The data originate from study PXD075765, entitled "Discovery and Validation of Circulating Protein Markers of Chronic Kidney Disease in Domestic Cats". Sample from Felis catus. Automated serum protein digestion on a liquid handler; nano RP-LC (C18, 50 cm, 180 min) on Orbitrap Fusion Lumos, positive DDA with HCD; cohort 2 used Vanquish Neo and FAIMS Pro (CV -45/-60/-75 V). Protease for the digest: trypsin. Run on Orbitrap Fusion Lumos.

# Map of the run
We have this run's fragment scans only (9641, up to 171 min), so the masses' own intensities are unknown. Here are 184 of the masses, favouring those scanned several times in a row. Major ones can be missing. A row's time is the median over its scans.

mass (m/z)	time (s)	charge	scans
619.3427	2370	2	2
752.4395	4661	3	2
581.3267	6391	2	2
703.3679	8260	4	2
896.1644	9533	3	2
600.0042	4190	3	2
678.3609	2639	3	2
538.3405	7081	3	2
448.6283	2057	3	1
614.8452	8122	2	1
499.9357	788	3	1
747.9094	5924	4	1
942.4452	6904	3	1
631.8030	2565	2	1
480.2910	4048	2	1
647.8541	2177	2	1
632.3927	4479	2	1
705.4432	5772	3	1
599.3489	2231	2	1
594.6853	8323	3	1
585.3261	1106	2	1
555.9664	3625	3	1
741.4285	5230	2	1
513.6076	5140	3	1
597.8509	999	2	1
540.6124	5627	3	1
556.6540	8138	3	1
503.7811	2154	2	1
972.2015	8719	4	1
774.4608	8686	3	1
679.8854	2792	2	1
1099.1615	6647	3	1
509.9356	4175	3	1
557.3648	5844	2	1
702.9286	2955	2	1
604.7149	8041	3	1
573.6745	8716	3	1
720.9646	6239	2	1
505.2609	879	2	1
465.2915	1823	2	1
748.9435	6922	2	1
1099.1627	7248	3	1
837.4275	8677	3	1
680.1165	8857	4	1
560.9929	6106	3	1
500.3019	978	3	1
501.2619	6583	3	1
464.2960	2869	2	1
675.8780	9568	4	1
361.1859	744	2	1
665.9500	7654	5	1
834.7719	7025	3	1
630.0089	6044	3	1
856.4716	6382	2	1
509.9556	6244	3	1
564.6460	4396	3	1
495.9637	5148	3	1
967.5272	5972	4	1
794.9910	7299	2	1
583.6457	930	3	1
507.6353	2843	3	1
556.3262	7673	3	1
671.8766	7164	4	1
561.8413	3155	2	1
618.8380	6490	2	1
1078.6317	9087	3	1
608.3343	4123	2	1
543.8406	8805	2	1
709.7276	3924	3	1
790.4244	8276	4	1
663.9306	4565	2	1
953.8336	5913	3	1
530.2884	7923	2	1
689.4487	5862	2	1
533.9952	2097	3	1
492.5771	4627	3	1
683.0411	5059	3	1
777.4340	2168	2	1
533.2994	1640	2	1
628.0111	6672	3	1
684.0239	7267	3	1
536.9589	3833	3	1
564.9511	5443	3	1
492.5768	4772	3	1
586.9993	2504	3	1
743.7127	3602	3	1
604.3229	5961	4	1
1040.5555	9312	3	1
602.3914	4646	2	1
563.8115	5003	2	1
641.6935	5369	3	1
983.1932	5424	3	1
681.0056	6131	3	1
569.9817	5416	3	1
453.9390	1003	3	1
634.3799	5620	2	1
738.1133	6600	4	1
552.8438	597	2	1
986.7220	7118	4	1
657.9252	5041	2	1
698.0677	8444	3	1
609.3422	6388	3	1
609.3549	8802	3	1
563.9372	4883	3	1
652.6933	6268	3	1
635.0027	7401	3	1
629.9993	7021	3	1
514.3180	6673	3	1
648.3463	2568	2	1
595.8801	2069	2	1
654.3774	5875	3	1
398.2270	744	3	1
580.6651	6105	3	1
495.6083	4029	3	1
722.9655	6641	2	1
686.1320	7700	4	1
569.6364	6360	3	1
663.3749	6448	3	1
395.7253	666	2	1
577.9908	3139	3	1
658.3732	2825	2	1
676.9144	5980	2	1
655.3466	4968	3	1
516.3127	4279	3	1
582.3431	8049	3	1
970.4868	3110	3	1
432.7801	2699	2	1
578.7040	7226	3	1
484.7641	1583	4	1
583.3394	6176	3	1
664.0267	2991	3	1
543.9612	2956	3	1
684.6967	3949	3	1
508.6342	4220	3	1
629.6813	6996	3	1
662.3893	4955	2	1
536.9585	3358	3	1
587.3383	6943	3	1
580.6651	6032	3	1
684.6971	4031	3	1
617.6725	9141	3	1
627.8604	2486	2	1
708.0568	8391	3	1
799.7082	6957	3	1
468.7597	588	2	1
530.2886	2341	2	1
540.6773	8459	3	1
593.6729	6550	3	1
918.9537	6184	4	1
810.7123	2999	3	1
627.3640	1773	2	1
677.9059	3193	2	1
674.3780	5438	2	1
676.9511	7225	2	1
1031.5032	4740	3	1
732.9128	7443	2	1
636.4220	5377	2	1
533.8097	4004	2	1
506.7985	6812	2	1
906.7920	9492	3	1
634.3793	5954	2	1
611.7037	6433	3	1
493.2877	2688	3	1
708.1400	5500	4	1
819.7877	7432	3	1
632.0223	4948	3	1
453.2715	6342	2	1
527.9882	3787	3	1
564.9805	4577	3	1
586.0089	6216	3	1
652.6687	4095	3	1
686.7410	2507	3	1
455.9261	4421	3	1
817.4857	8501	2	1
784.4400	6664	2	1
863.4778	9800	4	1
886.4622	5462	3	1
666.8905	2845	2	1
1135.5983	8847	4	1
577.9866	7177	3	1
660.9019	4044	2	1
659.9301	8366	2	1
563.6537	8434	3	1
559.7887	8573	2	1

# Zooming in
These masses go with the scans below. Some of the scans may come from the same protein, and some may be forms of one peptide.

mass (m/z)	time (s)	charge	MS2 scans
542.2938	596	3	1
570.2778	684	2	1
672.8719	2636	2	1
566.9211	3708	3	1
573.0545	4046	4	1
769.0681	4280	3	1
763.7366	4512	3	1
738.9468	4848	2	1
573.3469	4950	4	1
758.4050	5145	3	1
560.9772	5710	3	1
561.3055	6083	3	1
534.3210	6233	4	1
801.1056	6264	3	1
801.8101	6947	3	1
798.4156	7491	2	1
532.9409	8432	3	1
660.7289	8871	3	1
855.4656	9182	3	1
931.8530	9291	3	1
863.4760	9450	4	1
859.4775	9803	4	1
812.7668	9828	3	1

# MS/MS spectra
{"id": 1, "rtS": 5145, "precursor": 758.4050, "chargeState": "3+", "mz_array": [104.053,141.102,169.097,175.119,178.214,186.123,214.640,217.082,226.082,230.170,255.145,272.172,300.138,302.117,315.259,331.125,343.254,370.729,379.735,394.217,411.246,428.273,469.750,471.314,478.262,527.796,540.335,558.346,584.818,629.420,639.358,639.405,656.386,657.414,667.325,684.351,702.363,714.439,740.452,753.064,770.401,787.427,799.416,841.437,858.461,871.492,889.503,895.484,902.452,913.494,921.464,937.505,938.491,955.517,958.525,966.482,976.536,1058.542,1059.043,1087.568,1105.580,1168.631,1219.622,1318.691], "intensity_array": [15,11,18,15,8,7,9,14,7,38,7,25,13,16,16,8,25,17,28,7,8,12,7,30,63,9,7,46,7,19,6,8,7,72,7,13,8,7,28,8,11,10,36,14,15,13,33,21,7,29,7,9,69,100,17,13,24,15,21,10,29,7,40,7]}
Candidates, best first:
1. [+229.1629]-IQSVTMSENVPAMVERPR [99%]
From: Pregnancy zone protein-like (PZP, A0ABI7YCX2)
Ion assignments:
955.517  y8
657.414  b4
938.491  y8-NH3
478.262  y8^2+
558.346  b3
1219.622  b9
230.170  cleaved tag
889.503  b6
471.314  b2
1105.580  b8
740.452  b5-H2O
343.254  b1
272.172  y2
976.536  b7
629.420  a4
169.097  internal PA
958.525  b7-H2O
315.259  a1
858.461  y7
104.053  immonium M
175.119  y1
217.082  internal SE
841.437  y7-NH3
684.351  internal PAMVER
300.138  internal PAM
871.492  b6-H2O
428.273  y3
770.401  y6-NH3
141.102  internal PA-CO
787.427  y6
1087.568  b8-H2O
214.640  y3^2+
527.796  y9^2+
937.505  y8-H2O
411.246  y3-NH3
639.405  b4-H2O
331.125  internal SEN
540.335  b3-H2O
584.818  y10^2+
1318.691  b10
656.386  y5
255.145  y2-NH3
394.217  y6^2+
1168.631  y10
469.750  y8-NH3^2+
639.358  y5-NH3

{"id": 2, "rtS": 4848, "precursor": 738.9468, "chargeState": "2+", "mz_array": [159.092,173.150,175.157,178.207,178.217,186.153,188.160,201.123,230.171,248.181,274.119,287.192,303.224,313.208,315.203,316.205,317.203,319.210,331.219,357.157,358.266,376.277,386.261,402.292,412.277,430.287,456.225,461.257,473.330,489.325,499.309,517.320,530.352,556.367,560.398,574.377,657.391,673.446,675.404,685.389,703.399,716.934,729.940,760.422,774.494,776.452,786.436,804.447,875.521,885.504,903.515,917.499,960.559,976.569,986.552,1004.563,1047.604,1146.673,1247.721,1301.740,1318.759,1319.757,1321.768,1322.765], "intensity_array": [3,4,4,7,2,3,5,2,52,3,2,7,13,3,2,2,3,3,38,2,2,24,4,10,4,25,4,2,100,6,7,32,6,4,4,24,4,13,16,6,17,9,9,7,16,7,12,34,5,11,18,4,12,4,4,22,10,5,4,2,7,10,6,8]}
Candidates, best first:
1. [+229.1629]-TVSWTVTPK[+229.1629] [99%]
From: Pregnancy zone protein-like (PZP, A0ABI7YCX2)
Ion assignments:
473.330  y2
230.171  cleaved tag
331.219  b1
804.447  b5
517.320  b3
430.287  b2
574.377  y3
376.277  y1
1004.563  b7
903.515  b6
703.399  b4
675.404  a4
774.494  y5
303.224  a1
673.446  y4
786.436  b5-H2O
885.504  b6-H2O
402.292  a2
1047.604  y7
729.940  prec-H2O^2+
776.452  a5
499.309  b3-H2O
685.389  b4-H2O
489.325  a3
1146.673  y8
875.521  a6
986.552  b7-H2O
412.277  b2-H2O
556.367  y3-H2O
976.569  a7
159.092  immonium W
201.123  internal TV
274.119  internal SW
358.266  y1-H2O

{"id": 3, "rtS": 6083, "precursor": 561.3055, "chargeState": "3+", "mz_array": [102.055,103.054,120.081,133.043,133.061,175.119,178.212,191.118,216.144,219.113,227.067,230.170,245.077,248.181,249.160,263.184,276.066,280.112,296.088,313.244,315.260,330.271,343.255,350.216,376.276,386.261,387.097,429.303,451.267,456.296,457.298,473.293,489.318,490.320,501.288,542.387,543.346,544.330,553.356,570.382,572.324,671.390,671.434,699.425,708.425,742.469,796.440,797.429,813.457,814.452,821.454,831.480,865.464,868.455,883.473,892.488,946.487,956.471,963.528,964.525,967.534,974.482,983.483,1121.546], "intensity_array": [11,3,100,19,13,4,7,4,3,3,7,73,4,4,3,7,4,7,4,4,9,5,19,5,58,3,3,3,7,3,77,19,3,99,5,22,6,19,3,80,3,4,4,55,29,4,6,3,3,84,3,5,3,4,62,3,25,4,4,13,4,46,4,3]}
Candidates, best first:
1. [+229.1629]-INIEN[+0.9840]C[+57.0215]FANK[+229.1629] [99%]
From: Pregnancy zone protein-like (PZP, A0ABI7YCX2)
Ion assignments:
120.081  immonium F
490.320  y2
814.452  b5
570.382  b3
457.298  b2
230.170  cleaved tag
376.276  y1
699.425  b4
974.482  b6
708.425  y4
946.487  a6
542.387  a3
343.255  b1
473.293  y2-NH3
544.330  y3-NH3
133.043  immonium C(cam)
102.055  immonium E
315.260  a1
227.067  internal EN[+0.9840]-H2O
543.346  y3-H2O
796.440  b5-H2O
956.471  b6-H2O
868.455  y5
191.118  internal FA-CO
276.066  internal N[+0.9840]C[+57.0215]
671.434  a4
245.077  internal EN[+0.9840]
983.483  y6
553.356  b3-NH3
429.303  a2
797.429  b5-NH3
219.113  internal FA
1121.546  b7

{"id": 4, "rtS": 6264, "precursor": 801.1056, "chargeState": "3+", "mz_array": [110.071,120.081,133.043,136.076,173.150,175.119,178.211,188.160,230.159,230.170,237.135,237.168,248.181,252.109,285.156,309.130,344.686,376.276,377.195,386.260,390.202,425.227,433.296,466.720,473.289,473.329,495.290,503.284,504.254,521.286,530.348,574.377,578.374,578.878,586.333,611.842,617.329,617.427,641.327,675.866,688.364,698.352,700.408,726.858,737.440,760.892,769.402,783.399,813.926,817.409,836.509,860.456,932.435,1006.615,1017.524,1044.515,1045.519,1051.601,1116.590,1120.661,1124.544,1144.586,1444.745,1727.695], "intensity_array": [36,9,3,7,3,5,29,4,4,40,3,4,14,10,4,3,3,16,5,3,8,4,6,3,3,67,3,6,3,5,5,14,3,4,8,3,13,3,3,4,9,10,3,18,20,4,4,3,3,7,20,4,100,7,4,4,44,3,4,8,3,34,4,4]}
Candidates, best first:
1. [+229.1629]-C[+57.0215]INAEDIVHNGIVYTPK[+229.1629] [99%]
From: Pregnancy zone protein-like (PZP, A0ABI7YCX2)
Ion assignments:
932.435  b6
473.329  y2
1045.519  b7
230.170  cleaved tag
110.071  immonium H
1144.586  b8
737.440  y4
836.509  y5
726.858  b11^2+
376.276  y1
574.377  y3
617.329  b3
698.352  b10^2+
252.109  internal HN
688.364  b4
1120.661  y8
390.202  b1
136.076  immonium Y
817.409  b5
1006.615  y7
503.284  b2
285.156  internal NGI
1116.590  a8
237.168  y2^2+
1017.524  a7
783.399  b12^2+
309.130  internal HNG
237.135  internal VH
641.327  b9^2+
133.043  immonium C(cam)

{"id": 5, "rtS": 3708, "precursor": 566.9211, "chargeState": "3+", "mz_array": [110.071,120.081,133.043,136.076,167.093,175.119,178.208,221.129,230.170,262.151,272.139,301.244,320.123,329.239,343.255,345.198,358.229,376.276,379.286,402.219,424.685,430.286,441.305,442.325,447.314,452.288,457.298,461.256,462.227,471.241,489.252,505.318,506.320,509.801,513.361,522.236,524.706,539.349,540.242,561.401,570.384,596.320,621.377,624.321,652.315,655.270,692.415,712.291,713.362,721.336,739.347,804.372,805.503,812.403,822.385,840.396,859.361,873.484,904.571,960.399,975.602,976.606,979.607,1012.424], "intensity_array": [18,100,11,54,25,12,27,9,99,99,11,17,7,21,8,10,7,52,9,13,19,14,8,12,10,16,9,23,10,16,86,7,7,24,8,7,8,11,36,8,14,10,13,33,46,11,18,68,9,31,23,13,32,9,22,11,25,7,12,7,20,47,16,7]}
Candidates, best first:
1. [+229.1629]-DGSYSTFGDYDSR [99%]
From: Pregnancy zone protein-like (PZP, A0ABI7YCX2)
Ion assignments:
120.081  immonium F
230.170  cleaved tag
262.151  y2
489.252  b3
712.291  y6
136.076  immonium Y
652.315  b4
540.242  y4
624.321  a4
721.336  b5-H2O
859.361  y7
739.347  b5
461.256  a3
822.385  b6-H2O
471.241  b3-H2O
402.219  b2
175.119  y1
655.270  y5
840.396  b6
345.198  b1
812.403  a6
522.236  y4-H2O
320.123  internal FGD
960.399  y8

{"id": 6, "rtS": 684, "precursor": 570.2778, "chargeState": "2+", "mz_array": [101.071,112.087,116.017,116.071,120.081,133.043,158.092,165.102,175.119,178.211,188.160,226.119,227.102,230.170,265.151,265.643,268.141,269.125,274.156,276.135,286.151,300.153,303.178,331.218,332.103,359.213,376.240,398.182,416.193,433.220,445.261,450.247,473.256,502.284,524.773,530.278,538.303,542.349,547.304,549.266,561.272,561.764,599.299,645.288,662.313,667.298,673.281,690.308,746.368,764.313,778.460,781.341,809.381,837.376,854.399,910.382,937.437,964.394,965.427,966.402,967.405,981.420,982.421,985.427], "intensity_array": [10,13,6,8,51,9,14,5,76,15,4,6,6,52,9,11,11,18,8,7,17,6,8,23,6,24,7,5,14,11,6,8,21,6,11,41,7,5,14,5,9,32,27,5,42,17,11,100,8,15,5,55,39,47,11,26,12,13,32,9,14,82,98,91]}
Candidates, best first:
1. [+229.1629]-ENGC[+57.0215]FQR [99%]
From: Pregnancy zone protein-like (PZP, A0ABI7YCX2)
Ion assignments:
690.308  b4
175.119  y1
781.341  y6
230.170  cleaved tag
120.081  immonium F
837.376  b5
662.313  a4
530.278  b3
809.381  a5
561.764  prec-NH3^2+
965.427  b6
359.213  b1
331.218  a1
473.256  b2
667.298  y5
286.151  y2-NH3
764.313  y6-NH3
158.092  y1-NH3
112.087  immonium R-NH3
937.437  a6
433.220  y3-NH3
673.281  b4-NH3
101.071  immonium Q
561.272  prec-H2O^2+
133.043  immonium C(cam)
303.178  y2
450.247  y3
276.135  internal FQ
445.261  a2
502.284  a3
332.103  internal NGC[+57.0215]

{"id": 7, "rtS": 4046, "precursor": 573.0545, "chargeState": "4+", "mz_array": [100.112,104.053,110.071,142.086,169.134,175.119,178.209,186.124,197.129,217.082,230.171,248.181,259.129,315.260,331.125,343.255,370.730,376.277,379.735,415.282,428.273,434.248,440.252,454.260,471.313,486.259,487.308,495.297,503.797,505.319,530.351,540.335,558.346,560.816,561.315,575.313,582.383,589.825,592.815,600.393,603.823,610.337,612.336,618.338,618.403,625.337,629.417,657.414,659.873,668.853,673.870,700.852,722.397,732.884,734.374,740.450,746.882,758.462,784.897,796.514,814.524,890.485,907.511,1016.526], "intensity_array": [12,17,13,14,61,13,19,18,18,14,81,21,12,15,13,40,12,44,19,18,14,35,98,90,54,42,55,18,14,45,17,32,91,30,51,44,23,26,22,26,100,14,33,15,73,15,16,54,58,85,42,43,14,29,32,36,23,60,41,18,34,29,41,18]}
Compared with scan 1, this peptide measures about 16.00 Da heavier. The peaks in common include that scan's b1, b2, b3, b4, y1 and y3. Shifted by that mass, divided by the ion's charge: that scan's y8^2+ to 486.259, y10^2+ to 592.815.
Candidates, best first:
1. [+229.1629]-IQSVTMSENVPAM[+15.9949]VERPR [99%]
From: Pregnancy zone protein-like (PZP, A0ABI7YCX2)
Ion assignments:
558.346  b3
454.260  y8-CH4SO^2+
668.853  y12-CH4SO^2+
230.171  cleaved tag
758.462  b5
657.414  b4
471.313  b2
700.852  y12^2+
486.259  y8^2+
907.511  y8-CH4SO
343.255  b1
740.450  b5-H2O
540.335  b3-H2O
560.816  y10-CH4SO^2+
592.815  y10^2+
530.351  a3
104.053  immonium M
629.417  a4
315.260  a1
428.273  y3
175.119  y1
331.125  internal SEN

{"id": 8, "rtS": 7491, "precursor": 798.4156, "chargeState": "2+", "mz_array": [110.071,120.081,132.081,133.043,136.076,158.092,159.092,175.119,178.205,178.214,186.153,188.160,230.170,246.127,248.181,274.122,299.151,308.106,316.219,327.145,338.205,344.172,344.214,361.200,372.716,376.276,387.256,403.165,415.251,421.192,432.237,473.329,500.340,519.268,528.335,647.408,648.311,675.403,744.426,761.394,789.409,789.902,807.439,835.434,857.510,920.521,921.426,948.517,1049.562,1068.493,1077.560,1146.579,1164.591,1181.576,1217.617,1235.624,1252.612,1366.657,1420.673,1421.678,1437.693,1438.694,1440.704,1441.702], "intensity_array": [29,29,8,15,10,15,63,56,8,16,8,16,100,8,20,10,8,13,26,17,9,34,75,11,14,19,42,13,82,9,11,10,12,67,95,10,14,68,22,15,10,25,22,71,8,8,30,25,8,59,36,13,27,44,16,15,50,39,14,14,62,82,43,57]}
Candidates, best first:
1. [+229.1629]-NALFC[+57.0215]LESAWR [99%]
From: Pregnancy zone protein-like (PZP, A0ABI7YCX2)
Ion assignments:
230.170  cleaved tag
528.335  b3
415.251  b2
344.214  b1
835.434  b5
675.403  b4
519.268  y4
159.092  immonium W
1068.493  y8
175.119  y1
1252.612  y10
1181.576  y9
387.256  a2
1077.560  b7
344.172  y2-NH3
921.426  y7
120.081  immonium F
1164.591  b8
316.219  a1
789.902  prec-NH3^2+
948.517  b6
807.439  a5
1217.617  b9-H2O
761.394  y6
133.043  immonium C(cam)
158.092  y1-NH3
1235.624  b9
648.311  y5
1146.579  b8-H2O
308.106  internal FC[+57.0215]
403.165  internal C[+57.0215]LE
500.340  a3
361.200  y2
432.237  y3
274.122  internal C[+57.0215]L
647.408  a4
789.409  prec-H2O^2+
421.192  internal LFC[+57.0215]
1049.562  a7
246.127  internal C[+57.0215]L-CO
920.521  a6

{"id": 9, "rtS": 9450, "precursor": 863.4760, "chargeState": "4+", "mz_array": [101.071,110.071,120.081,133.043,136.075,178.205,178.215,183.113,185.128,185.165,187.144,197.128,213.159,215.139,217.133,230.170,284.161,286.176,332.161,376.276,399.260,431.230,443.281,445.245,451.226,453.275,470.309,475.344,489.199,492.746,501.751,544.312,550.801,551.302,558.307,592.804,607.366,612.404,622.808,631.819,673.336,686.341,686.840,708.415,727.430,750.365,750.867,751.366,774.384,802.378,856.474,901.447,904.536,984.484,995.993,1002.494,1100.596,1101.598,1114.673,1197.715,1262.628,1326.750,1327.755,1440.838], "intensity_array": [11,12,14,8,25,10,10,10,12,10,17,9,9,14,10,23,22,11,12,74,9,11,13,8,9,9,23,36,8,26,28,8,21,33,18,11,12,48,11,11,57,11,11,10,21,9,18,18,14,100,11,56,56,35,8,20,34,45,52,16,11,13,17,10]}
Candidates, best first:
1. [+229.1629]-GGVDDEVTLSAYITIALLEM[+15.9949]PLPVTHPVVR [90%]
From: Pregnancy zone protein-like (PZP, A0ABI7YCX2)
Ion assignments:
802.378  b6
673.336  b5
904.536  y8
901.447  b7
1114.673  y10
984.484  b8-H2O
136.075  immonium Y
230.170  cleaved tag
470.309  y4
1002.494  b8
558.307  b4
1327.755  y12-CH4SO iso1
1197.715  y11-CH4SO
774.384  a6
1326.750  y12-CH4SO
443.281  b3
607.366  y5
110.071  immonium H
286.176  internal TIA
708.415  y6
399.260  internal ITIA

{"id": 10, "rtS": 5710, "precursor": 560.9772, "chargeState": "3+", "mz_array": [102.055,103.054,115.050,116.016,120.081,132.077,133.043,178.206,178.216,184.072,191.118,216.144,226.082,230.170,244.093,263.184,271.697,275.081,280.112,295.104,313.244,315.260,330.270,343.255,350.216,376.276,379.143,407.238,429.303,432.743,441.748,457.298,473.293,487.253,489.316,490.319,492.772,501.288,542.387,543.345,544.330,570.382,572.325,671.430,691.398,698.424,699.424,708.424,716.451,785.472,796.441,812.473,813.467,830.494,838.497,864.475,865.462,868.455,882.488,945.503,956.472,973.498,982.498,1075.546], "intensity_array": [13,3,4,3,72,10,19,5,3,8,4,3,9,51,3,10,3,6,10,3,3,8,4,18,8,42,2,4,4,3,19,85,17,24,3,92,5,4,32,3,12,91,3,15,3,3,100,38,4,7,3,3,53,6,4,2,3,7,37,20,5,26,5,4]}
Compared with scan 3, the neutral mass is about 0.98 Da lighter. Recurring here: that scan's b1, b2, b3, b4, y1, y2, y4 and y5. Moved by the same mass: scan 3's b5 to 813.467, b6 to 973.498, y6 to 982.498.
Candidates, best first:
1. [+229.1629]-INIENC[+57.0215]FANK[+229.1629] [99%]
From: Pregnancy zone protein-like (PZP, A0ABI7YCX2)
Ion assignments:
699.424  b4
490.319  y2
570.382  b3
457.298  b2
120.081  immonium F
813.467  b5
230.170  cleaved tag
376.276  y1
708.424  y4
542.387  a3
973.498  b6
945.503  a6
133.043  immonium C(cam)
343.255  b1
473.293  y2-NH3
671.430  a4
102.055  immonium E
544.330  y3-NH3
226.082  internal EN-H2O
315.260  a1
785.472  a5
868.455  y5
275.081  internal NC[+57.0215]
982.498  y6
956.472  b6-NH3
429.303  a2
691.398  y4-NH3
244.093  internal EN
796.441  b5-NH3
543.345  y3-H2O
379.143  internal C[+57.0215]FA

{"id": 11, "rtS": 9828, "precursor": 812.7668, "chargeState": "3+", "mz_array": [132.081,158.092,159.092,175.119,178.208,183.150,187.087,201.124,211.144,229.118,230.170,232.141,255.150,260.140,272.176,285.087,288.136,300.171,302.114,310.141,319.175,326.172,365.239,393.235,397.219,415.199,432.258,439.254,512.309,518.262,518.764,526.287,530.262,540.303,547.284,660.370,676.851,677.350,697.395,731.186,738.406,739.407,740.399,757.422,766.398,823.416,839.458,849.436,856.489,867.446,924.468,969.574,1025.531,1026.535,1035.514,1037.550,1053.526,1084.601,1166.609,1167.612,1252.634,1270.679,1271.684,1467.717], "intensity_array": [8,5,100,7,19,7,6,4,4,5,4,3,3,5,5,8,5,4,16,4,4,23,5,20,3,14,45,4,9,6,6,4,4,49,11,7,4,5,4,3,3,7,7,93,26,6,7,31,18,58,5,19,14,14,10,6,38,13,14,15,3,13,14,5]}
Candidates, best first:
1. [+229.1629]-YFPETWIWDLVPLDLSGR [99%]
From: Pregnancy zone protein-like (PZP, A0ABI7YCX2)
Ion assignments:
159.092  immonium W
757.422  y7
867.446  b5
540.303  b2
432.258  y4
1053.526  b6
849.436  b5-H2O
766.398  b4
326.172  internal PLD
393.235  b1
969.574  y9
856.489  y8
302.114  internal WD
1167.612  b7 iso1
1026.535  a6 iso1
1271.684  y11 iso1
1166.609  b7
415.199  internal IWD
1025.531  a6
1084.601  y10
1270.679  y11
547.284  y5
1035.514  b6-H2O
512.309  a2
183.150  internal PL-CO
175.119  y1
660.370  y6
839.458  y8-NH3
739.407  y7-H2O
740.399  y7-NH3
272.176  internal WI-CO
158.092  y1-NH3
229.118  internal DL
260.140  internal TW-CO
288.136  internal TW
365.239  a1
1467.717  b9
201.124  internal LS
230.170  cleaved tag
526.287  internal PLDLS
319.175  y3
530.262  y5-NH3
211.144  internal PL
439.254  internal PLDL
300.171  internal WI
738.406  a4
232.141  y2

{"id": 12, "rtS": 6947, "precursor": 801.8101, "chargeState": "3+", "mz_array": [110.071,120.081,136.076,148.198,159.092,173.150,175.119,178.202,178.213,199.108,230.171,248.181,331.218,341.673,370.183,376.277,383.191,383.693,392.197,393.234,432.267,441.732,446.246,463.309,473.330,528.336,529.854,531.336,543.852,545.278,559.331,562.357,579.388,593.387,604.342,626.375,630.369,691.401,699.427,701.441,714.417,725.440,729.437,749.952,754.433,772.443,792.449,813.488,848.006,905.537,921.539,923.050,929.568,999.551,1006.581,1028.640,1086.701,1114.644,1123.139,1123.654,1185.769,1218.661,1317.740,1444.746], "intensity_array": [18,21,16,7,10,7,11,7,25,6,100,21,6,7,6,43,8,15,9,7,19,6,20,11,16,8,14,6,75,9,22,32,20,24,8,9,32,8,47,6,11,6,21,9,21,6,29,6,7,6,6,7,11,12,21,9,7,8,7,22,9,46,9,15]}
Candidates, best first:
1. [+229.1629]-SELAVK[+229.1629]VPDTITEWK[+229.1629] [99%]
From: Pregnancy zone protein-like (PZP, A0ABI7YCX2)
Ion assignments:
230.171  cleaved tag
543.852  b6^2+
699.427  b9^2+
1218.661  y8
376.277  y1
630.369  b4
562.357  y2
792.449  y4
593.387  b7^2+
559.331  b3
729.437  b5
1006.581  y6
446.246  b2
159.092  immonium W
1317.740  y9
749.952  b10^2+
1185.769  b7
691.401  y3
1086.701  b6
848.006  b12-H2O^2+
923.050  y12^2+
905.537  y5
921.539  b13^2+
531.336  a3
701.441  a5

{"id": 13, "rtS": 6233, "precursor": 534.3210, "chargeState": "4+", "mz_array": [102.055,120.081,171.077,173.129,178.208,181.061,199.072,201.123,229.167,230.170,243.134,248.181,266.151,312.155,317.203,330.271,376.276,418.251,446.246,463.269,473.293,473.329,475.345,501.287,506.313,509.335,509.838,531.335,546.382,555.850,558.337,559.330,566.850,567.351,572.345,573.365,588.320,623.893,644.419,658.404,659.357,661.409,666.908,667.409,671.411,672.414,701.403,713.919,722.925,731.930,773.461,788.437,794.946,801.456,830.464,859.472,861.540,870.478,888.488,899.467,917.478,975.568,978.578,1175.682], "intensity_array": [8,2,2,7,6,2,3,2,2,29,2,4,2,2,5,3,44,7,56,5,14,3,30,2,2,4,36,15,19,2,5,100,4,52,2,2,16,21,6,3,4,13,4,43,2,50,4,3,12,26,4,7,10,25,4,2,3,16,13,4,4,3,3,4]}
Candidates, best first:
1. [+229.1629]-SELLESLDK[+229.1629]DAVK[+229.1629] [99%]
From: Pregnancy zone protein-like (PZP, A0ABI7YCX2)
Ion assignments:
559.330  b3
446.246  b2
567.351  y6^2+
672.414  b4
376.276  y1
667.409  y8^2+
509.838  y5^2+
475.345  y2
230.170  cleaved tag
731.930  y9^2+
801.456  b5
623.893  y7^2+
546.382  y3
870.478  b6-H2O
588.320  internal DK[+229.1629]D
531.335  a3
473.293  internal DK[+229.1629]
888.488  b6
661.409  y4
722.925  y9-H2O^2+
794.946  b10^2+
102.055  immonium E
173.129  internal SL-CO
418.251  a2
644.419  a4
317.203  b1
659.357  internal DK[+229.1629]DA
701.403  internal LDK[+229.1629]D
773.461  a5
830.464  b11^2+
658.404  y8-H2O^2+
243.134  internal EL
201.123  internal SL

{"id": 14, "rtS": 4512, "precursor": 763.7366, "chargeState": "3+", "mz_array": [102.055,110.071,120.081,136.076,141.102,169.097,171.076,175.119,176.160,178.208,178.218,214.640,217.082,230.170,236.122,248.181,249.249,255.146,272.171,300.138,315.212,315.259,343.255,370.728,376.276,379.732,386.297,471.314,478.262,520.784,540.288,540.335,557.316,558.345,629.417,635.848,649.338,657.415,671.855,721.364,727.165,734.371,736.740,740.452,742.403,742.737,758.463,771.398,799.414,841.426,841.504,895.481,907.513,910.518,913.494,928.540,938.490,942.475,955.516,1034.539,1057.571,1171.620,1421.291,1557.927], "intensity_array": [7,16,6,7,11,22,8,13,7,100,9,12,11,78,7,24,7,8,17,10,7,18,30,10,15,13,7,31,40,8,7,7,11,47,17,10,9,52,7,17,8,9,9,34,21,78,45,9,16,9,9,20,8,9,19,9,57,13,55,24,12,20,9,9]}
Same neutral mass as scan 7, in a different charge state, but 8 min later. A modification may sit on another residue here, which would move the fragments between the two sites. The peaks in common include that scan's b1, b2, b3, b4, b5 and y1.
Candidates, best first:
1. [+229.1629]-IQSVTM[+15.9949]SENVPAMVERPR [99%]
From: Pregnancy zone protein-like (PZP, A0ABI7YCX2)
Ion assignments:
230.170  cleaved tag
938.490  y8-NH3
955.516  y8
657.415  b4
558.345  b3
758.463  b5
478.262  y8^2+
740.452  b5-H2O
471.314  b2
343.255  b1
169.097  internal PA
742.403  prec-CH4SO^3+
1171.620  b9-CH4SO
315.259  a1
272.171  y2
629.417  a4
175.119  y1
214.640  y3^2+
1057.571  b8-CH4SO
141.102  internal PA-CO
217.082  internal SE
557.316  y4
300.138  internal PAM
649.338  y11^2+
841.504  b6-CH4SO
255.146  y2-NH3
540.335  b3-H2O
102.055  immonium E
540.288  y4-NH3

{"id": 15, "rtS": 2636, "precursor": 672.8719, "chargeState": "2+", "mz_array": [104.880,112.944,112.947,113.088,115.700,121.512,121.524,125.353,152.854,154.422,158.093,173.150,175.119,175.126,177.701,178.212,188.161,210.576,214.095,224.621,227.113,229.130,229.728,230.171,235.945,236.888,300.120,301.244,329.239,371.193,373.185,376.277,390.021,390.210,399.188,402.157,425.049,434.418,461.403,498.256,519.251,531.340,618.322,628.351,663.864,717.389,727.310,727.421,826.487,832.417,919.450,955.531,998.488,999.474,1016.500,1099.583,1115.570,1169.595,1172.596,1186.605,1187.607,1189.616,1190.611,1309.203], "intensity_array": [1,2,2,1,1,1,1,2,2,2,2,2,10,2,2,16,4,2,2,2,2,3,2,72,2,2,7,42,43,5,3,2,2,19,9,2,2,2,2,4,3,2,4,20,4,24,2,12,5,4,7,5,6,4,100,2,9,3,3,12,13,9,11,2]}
Candidates, best first:
1. [+229.1629]-VPSDVVEGSAR [99%]
From: Pregnancy zone protein-like (PZP, A0ABI7YCX2)
Ion assignments:
1016.500  y10
230.171  cleaved tag
329.239  b1
301.244  a1
717.389  y7
628.351  b4
390.210  y4
727.421  b5
175.119  y1
399.188  internal PSDV
919.450  y9
300.120  internal PSD
998.488  y10-H2O
955.531  b7
826.487  b6
663.864  prec-H2O^2+
999.474  y10-NH3
498.256  internal PSDVV
618.322  y6
832.417  y8
373.185  y4-NH3
229.130  y2-NH3
519.251  y5
1099.583  b9
158.093  y1-NH3

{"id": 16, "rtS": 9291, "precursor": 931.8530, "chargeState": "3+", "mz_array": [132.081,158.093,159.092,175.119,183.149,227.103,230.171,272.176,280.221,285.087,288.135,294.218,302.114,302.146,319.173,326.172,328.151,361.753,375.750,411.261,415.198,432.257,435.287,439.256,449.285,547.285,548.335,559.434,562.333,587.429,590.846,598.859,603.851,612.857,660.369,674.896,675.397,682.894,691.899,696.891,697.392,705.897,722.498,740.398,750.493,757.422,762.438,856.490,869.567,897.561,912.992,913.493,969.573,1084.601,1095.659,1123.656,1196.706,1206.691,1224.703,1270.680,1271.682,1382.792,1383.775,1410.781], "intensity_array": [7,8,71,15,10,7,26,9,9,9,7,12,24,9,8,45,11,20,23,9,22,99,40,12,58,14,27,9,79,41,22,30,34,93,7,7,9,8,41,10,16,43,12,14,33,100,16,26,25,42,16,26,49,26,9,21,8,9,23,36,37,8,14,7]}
Against scan 11, the neutral mass is about 357.26 Da heavier. Shared peaks include scan 11's y4, y5, y6, y7, y8, y9, y10 and y11. Shifted by that mass: scan 11's b1 to 750.493 (b2 here), b2 to 897.561 (b3 here), b4 to 1123.656 (b5 here), b5 to 1224.703 (b6 here), b6 to 1410.781 (b7 here).
Candidates, best first:
1. [+229.1629]-K[+229.1629]YFPETWIWDLVPLDLSGR [99%]
From: Pregnancy zone protein-like (PZP, A0ABI7YCX2)
Ion assignments:
757.422  y7
432.257  y4
612.857  b6^2+
562.333  b5^2+
159.092  immonium W
449.285  b3^2+
969.573  y9
326.172  internal PLD
705.897  b7^2+
897.561  b3
587.429  b1
1271.682  y11 iso1
1270.680  y11
603.851  b6-H2O^2+
750.493  b2
856.490  y8
230.171  cleaved tag
1084.601  y10
913.493  b10^2+ iso1
869.567  a3
302.114  internal WD
375.750  b2^2+
1224.703  b6
415.198  internal IWD
1123.656  b5
912.992  b10^2+
762.438  b8^2+
697.392  b7-H2O^2+ iso1
175.119  y1
740.398  y7-NH3
547.285  y5
1383.775  y12
294.218  b1^2+
439.256  internal PLDL
722.498  a2
328.151  internal PET
696.891  b7-H2O^2+
302.146  y3-NH3
559.434  a1
1206.691  b6-H2O
1095.659  a5
158.093  y1-NH3
319.173  y3
1382.792  a7
1196.706  a6
227.103  internal PE
1410.781  b7
288.135  internal TW
660.369  y6

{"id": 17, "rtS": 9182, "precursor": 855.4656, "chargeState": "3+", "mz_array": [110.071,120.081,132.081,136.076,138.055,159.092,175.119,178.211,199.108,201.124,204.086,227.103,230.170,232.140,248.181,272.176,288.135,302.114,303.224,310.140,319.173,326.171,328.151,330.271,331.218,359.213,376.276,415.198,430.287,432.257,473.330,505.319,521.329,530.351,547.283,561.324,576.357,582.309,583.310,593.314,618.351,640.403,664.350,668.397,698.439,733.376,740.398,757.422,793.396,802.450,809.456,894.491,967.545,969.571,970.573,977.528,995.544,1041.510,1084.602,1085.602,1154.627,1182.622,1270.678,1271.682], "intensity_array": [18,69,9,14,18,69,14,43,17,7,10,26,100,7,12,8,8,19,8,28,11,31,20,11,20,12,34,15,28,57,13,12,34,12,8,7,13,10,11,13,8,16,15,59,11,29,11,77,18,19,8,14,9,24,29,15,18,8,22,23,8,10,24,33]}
Compared with scan 16, this peptide measures about 229.16 Da lighter. Shared peaks include scan 16's y1, y3, y4, y5, y7, y9, y10 and y11. Moved by the same mass: that scan's b2 to 521.329, b3 to 668.397, b5 to 894.491, b6 to 995.544.
Candidates, best first:
1. K[+229.1629]YFPETWIWDLVPLDLSGR [95%]
From: Pregnancy zone protein-like (PZP, A0ABI7YCX2)
Ion assignments:
230.170  cleaved tag
757.422  y7
159.092  immonium W
120.081  immonium F
668.397  b3
432.257  y4
521.329  b2
1271.682  y11 iso1
326.171  internal PLD
970.573  y9 iso1
310.140  internal PET-H2O
227.103  internal PE
969.571  y9
1270.678  y11
1085.602  y10 iso1
1084.602  y10
328.151  internal PET
302.114  internal WD
995.544  b6
199.108  internal PE-CO
640.403  a3
977.528  b6-H2O
415.198  internal IWD
894.491  b5
175.119  y1
136.076  immonium Y
740.398  y7-NH3
583.310  internal PLDLSG
330.271  a1
319.173  y3
582.309  b7-H2O^2+
967.545  a6
288.135  internal TW
547.283  y5
201.124  internal LS
232.140  y2

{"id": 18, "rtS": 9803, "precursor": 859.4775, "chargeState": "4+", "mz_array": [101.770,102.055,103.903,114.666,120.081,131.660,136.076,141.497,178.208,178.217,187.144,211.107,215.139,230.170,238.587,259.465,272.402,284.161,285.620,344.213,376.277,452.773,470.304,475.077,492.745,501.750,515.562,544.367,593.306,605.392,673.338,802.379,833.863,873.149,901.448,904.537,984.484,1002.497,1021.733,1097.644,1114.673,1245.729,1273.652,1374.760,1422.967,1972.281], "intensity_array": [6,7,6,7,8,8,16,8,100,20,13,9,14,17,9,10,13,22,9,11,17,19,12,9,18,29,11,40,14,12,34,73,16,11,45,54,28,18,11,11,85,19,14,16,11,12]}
Against scan 9, this peptide measures about 15.99 Da lighter. The peaks in common include scan 9's b5, b6, b7, b8, y4, y8 and y10.
Candidates, best first:
1. [+229.1629]-GGVDDEVTLSAYITIALLEMPLPVTHPVVR [90%]
From: Pregnancy zone protein-like (PZP, A0ABI7YCX2)
Ion assignments:
1114.673  y10
802.379  b6
904.537  y8
901.448  b7
673.338  b5
984.484  b8-H2O
452.773  y8^2+
1245.729  y11
1002.497  b8
230.170  cleaved tag
1374.760  y12
136.076  immonium Y
215.139  internal TL
1273.652  b11
187.144  internal TL-CO
470.304  y4
1097.644  y10-NH3
344.213  b2
102.055  immonium E

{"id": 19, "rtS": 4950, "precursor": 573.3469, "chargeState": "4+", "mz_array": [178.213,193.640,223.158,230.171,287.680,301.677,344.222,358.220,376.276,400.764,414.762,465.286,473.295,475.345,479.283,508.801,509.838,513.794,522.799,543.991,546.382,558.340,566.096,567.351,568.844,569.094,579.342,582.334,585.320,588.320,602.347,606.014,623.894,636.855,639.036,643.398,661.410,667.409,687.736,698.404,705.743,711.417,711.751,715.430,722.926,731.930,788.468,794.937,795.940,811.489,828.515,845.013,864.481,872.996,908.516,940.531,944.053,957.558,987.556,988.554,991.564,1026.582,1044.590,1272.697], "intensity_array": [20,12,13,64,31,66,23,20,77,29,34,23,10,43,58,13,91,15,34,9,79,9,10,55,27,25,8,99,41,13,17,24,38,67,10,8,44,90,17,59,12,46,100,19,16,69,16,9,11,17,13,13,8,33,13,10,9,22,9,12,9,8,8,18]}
Against scan 13, the neutral mass is about 156.10 Da heavier. Shared peaks include scan 13's y2, y3, y4, y5^2+, y6^2+, y7^2+, y8^2+ and y9^2+. Moved by the same mass: that scan's b2 to 602.347 (b3 here), b3 to 715.430 (b4 here), b4 to 828.515 (b5 here), b5 to 957.558 (b6 here), b6 to 1044.590 (b7 here).
Candidates, best first:
1. [+229.1629]-RSELLESLDK[+229.1629]DAVK[+229.1629] [99%]
From: Pregnancy zone protein-like (PZP, A0ABI7YCX2)
Ion assignments:
582.334  b11^3+
509.838  y5^2+
667.409  y8^2+
546.382  y3
376.276  y1
731.930  y9^2+
636.855  b9^2+
301.677  b3^2+
230.171  cleaved tag
698.404  b4-NH3
479.283  b6^2+
567.351  y6^2+
661.410  y4
475.345  y2
585.320  b3-NH3
623.894  y7^2+
522.799  b7^2+
414.762  b5^2+
872.996  b11^2+
568.844  prec-H2O^4+
569.094  prec-NH3^4+
606.014  b12^3+
957.558  b6
358.220  b4^2+
715.430  b4
1272.697  b9
811.489  b5-NH3
602.347  b3
788.468  y10^2+
722.926  y9-H2O^2+
513.794  b7-H2O^2+
845.013  y11^2+
828.515  b5
588.320  internal DK[+229.1629]D
908.516  b12^2+
193.640  b1^2+
639.036  b13^3+
473.295  internal DK[+229.1629]
940.531  b6-NH3
543.991  b10^3+
558.340  y6-H2O^2+
944.053  y13-H2O^2+
643.398  y4-H2O
1044.590  b7
864.481  b11-NH3^2+
579.342  b8^2+
1026.582  b7-H2O

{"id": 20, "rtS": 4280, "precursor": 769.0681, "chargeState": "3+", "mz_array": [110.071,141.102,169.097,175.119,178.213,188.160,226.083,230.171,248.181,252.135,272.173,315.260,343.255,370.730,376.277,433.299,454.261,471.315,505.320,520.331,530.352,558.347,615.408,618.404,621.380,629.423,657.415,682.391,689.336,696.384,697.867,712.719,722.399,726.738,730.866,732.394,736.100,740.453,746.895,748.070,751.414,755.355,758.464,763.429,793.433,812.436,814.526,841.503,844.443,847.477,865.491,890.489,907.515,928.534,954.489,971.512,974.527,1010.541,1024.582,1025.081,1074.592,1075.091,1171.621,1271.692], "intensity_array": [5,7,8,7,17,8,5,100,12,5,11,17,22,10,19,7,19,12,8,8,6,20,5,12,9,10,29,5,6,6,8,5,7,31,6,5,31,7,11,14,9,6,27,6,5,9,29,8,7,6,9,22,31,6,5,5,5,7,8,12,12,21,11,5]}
Relative to scan 7, this peptide measures about 15.99 Da heavier. The peaks in common include scan 7's b1, b2, b3, b4, b5 and y1.
Candidates, best first:
1. [+229.1629]-IQSVTM[+15.9949]SENVPAM[+15.9949]VERPR [90%]
From: Pregnancy zone protein-like (PZP, A0ABI7YCX2)
Ion assignments:
230.171  cleaved tag
907.515  y8-CH4SO
657.415  b4
758.464  b5
343.255  b1
558.347  b3
315.260  a1
471.315  b2
1171.621  b9-CH4SO
272.173  y2
629.423  a4
841.503  b6-CH4SO
740.453  b5-H2O
175.119  y1
530.352  a3
928.534  b7-CH4SO
954.489  y8-NH3
971.512  y8
974.527  b7-H2O

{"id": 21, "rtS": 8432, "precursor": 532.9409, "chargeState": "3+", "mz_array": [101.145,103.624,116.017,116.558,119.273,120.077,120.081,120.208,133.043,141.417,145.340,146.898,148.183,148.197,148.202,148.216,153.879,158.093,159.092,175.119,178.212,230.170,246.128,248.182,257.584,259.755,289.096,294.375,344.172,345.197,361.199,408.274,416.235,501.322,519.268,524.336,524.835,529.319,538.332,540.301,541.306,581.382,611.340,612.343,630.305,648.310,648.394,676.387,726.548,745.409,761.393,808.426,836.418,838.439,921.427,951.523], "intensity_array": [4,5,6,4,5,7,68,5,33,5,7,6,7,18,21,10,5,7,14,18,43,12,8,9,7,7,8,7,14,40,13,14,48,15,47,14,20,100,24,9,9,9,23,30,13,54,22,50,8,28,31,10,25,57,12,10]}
Compared with scan 8, the neutral mass is about 0.98 Da heavier. The peaks in common include scan 8's y1, y2, y4, y5, y6 and y7. Moved by the same mass: scan 8's b1 to 345.197, b2 to 416.235, b3 to 529.319, b4 to 676.387, b5 to 836.418.
Candidates, best first:
1. [+229.1629]-N[+0.9840]ALFC[+57.0215]LESAWR [99%]
From: Pregnancy zone protein-like (PZP, A0ABI7YCX2)
Ion assignments:
529.319  b3
120.081  immonium F
648.310  y5
676.387  b4
416.235  b2
519.268  y4
345.197  b1
133.043  immonium C(cam)
761.393  y6
836.418  b5
648.394  a4
175.119  y1
501.322  a3
344.172  y2-NH3
159.092  immonium W
361.199  y2
630.305  y5-H2O
230.170  cleaved tag
921.427  y7
808.426  a5
158.093  y1-NH3

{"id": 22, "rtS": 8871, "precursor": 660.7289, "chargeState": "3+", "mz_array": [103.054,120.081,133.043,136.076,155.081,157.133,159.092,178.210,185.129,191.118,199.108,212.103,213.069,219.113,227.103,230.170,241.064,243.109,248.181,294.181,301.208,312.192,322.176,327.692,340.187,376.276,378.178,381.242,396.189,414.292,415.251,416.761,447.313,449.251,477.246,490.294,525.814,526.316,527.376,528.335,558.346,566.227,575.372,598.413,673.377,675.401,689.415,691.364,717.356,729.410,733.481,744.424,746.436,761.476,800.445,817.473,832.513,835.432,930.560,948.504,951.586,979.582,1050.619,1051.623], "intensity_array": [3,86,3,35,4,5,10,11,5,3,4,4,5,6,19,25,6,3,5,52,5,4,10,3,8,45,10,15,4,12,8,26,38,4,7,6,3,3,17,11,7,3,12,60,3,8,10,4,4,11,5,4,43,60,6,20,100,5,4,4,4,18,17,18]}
Candidates, best first:
1. [+229.1629]-ALLAYAFALAGNQAK[+229.1629] [99%]
From: Pregnancy zone protein-like (PZP, A0ABI7YCX2)
Ion assignments:
832.513  b6
120.081  immonium F
761.476  b5
598.413  b4
376.276  y1
746.436  y5
447.313  y2
136.076  immonium Y
230.170  cleaved tag
817.473  y6
1051.623  b8 iso1
979.582  b7
1050.619  b8
527.376  b3
414.292  b2
575.372  y3
729.410  y5-NH3
689.415  y4
558.346  y3-NH3
219.113  internal AF
800.445  y6-NH3
157.133  internal LA-CO
301.208  b1
733.481  a5
185.129  internal LA
930.560  y7
951.586  a7
243.109  internal NQ
191.118  internal AF-CO

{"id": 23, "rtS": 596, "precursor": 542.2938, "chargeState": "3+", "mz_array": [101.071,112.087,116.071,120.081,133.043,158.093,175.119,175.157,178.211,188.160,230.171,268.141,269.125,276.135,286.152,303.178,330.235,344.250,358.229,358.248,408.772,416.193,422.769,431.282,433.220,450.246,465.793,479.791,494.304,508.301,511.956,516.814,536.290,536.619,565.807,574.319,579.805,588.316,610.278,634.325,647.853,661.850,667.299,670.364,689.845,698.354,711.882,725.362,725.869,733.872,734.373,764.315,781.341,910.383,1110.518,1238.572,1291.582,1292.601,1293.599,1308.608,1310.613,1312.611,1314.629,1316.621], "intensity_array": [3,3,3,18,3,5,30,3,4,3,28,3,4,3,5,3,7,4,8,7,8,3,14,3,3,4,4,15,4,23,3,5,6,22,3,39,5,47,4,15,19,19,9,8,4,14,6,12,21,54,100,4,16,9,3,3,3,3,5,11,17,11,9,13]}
Relative to scan 6, this peptide measures about 485.32 Da heavier. Recurring here: that scan's y1, y2, y3, y5 and y6.
Candidates, best first:
1. [+229.1629]-QK[+229.1629]ENGC[+57.0215]FQR [99%]
From: Pregnancy zone protein-like (PZP, A0ABI7YCX2)
Ion assignments:
588.316  b6^2+
175.119  y1
230.171  cleaved tag
508.301  b5^2+
536.619  prec-NH3^3+
661.850  b7^2+
120.081  immonium F
781.341  y6
479.791  b4^2+
634.325  y8^2+
422.769  b3^2+
667.299  y5
910.383  y7
358.229  b1
358.248  b2^2+
330.235  a1
536.290  prec-H2O^3+
158.093  y1-NH3
286.152  y2-NH3
579.805  b6-NH3^2+
610.278  y4
450.246  y3
764.315  y6-NH3
112.087  immonium R-NH3
133.043  immonium C(cam)
303.178  y2
101.071  immonium Q
276.135  internal FQ
433.220  y3-NH3

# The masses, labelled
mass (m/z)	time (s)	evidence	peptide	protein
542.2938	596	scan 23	[+229.1629]-QK[+229.1629]ENGC[+57.0215]FQR	PZP
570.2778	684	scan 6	[+229.1629]-ENGC[+57.0215]FQR	PZP
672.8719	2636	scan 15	[+229.1629]-VPSDVVEGSAR	PZP
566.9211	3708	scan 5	[+229.1629]-DGSYSTFGDYDSR	PZP
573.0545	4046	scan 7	[+229.1629]-IQSVTMSENVPAM[+15.9949]VERPR	PZP
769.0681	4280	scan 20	[+229.1629]-IQSVTM[+15.9949]SENVPAM[+15.9949]VERPR	PZP
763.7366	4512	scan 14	[+229.1629]-IQSVTM[+15.9949]SENVPAMVERPR	PZP
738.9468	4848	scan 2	[+229.1629]-TVSWTVTPK[+229.1629]	PZP
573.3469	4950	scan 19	[+229.1629]-RSELLESLDK[+229.1629]DAVK[+229.1629]	PZP
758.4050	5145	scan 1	[+229.1629]-IQSVTMSENVPAMVERPR	PZP
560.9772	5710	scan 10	[+229.1629]-INIENC[+57.0215]FANK[+229.1629]	PZP
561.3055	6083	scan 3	[+229.1629]-INIEN[+0.9840]C[+57.0215]FANK[+229.1629]	PZP
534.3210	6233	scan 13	[+229.1629]-SELLESLDK[+229.1629]DAVK[+229.1629]	PZP
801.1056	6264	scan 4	[+229.1629]-C[+57.0215]INAEDIVHNGIVYTPK[+229.1629]	PZP
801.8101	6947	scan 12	[+229.1629]-SELAVK[+229.1629]VPDTITEWK[+229.1629]	PZP
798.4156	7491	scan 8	[+229.1629]-NALFC[+57.0215]LESAWR	PZP
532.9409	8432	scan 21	[+229.1629]-N[+0.9840]ALFC[+57.0215]LESAWR	PZP
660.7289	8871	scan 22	[+229.1629]-ALLAYAFALAGNQAK[+229.1629]	PZP
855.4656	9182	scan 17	K[+229.1629]YFPETWIWDLVPLDLSGR	PZP
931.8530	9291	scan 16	[+229.1629]-K[+229.1629]YFPETWIWDLVPLDLSGR	PZP
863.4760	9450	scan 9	[+229.1629]-GGVDDEVTLSAYITIALLEM[+15.9949]PLPVTHPVVR	PZP
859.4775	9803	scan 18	[+229.1629]-GGVDDEVTLSAYITIALLEMPLPVTHPVVR	PZP
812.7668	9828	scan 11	[+229.1629]-YFPETWIWDLVPLDLSGR	PZP

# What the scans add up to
- Scans 1, 2, 3, 4, 5, 6, 7, 8, 9, 10, 11, 12, 13, 14, 15, 16, 17, 18, 19, 20, 21, 22 and 23: 16 peptides of Pregnancy zone protein-like (PZP, A0ABI7YCX2). These scans cover residues 556-565, 641-657, 717-734, 740-773, 862-870, 942-952, 1029-1041, 1081-1089, 1100-1140 and 1156-1184 of its 1485 residues.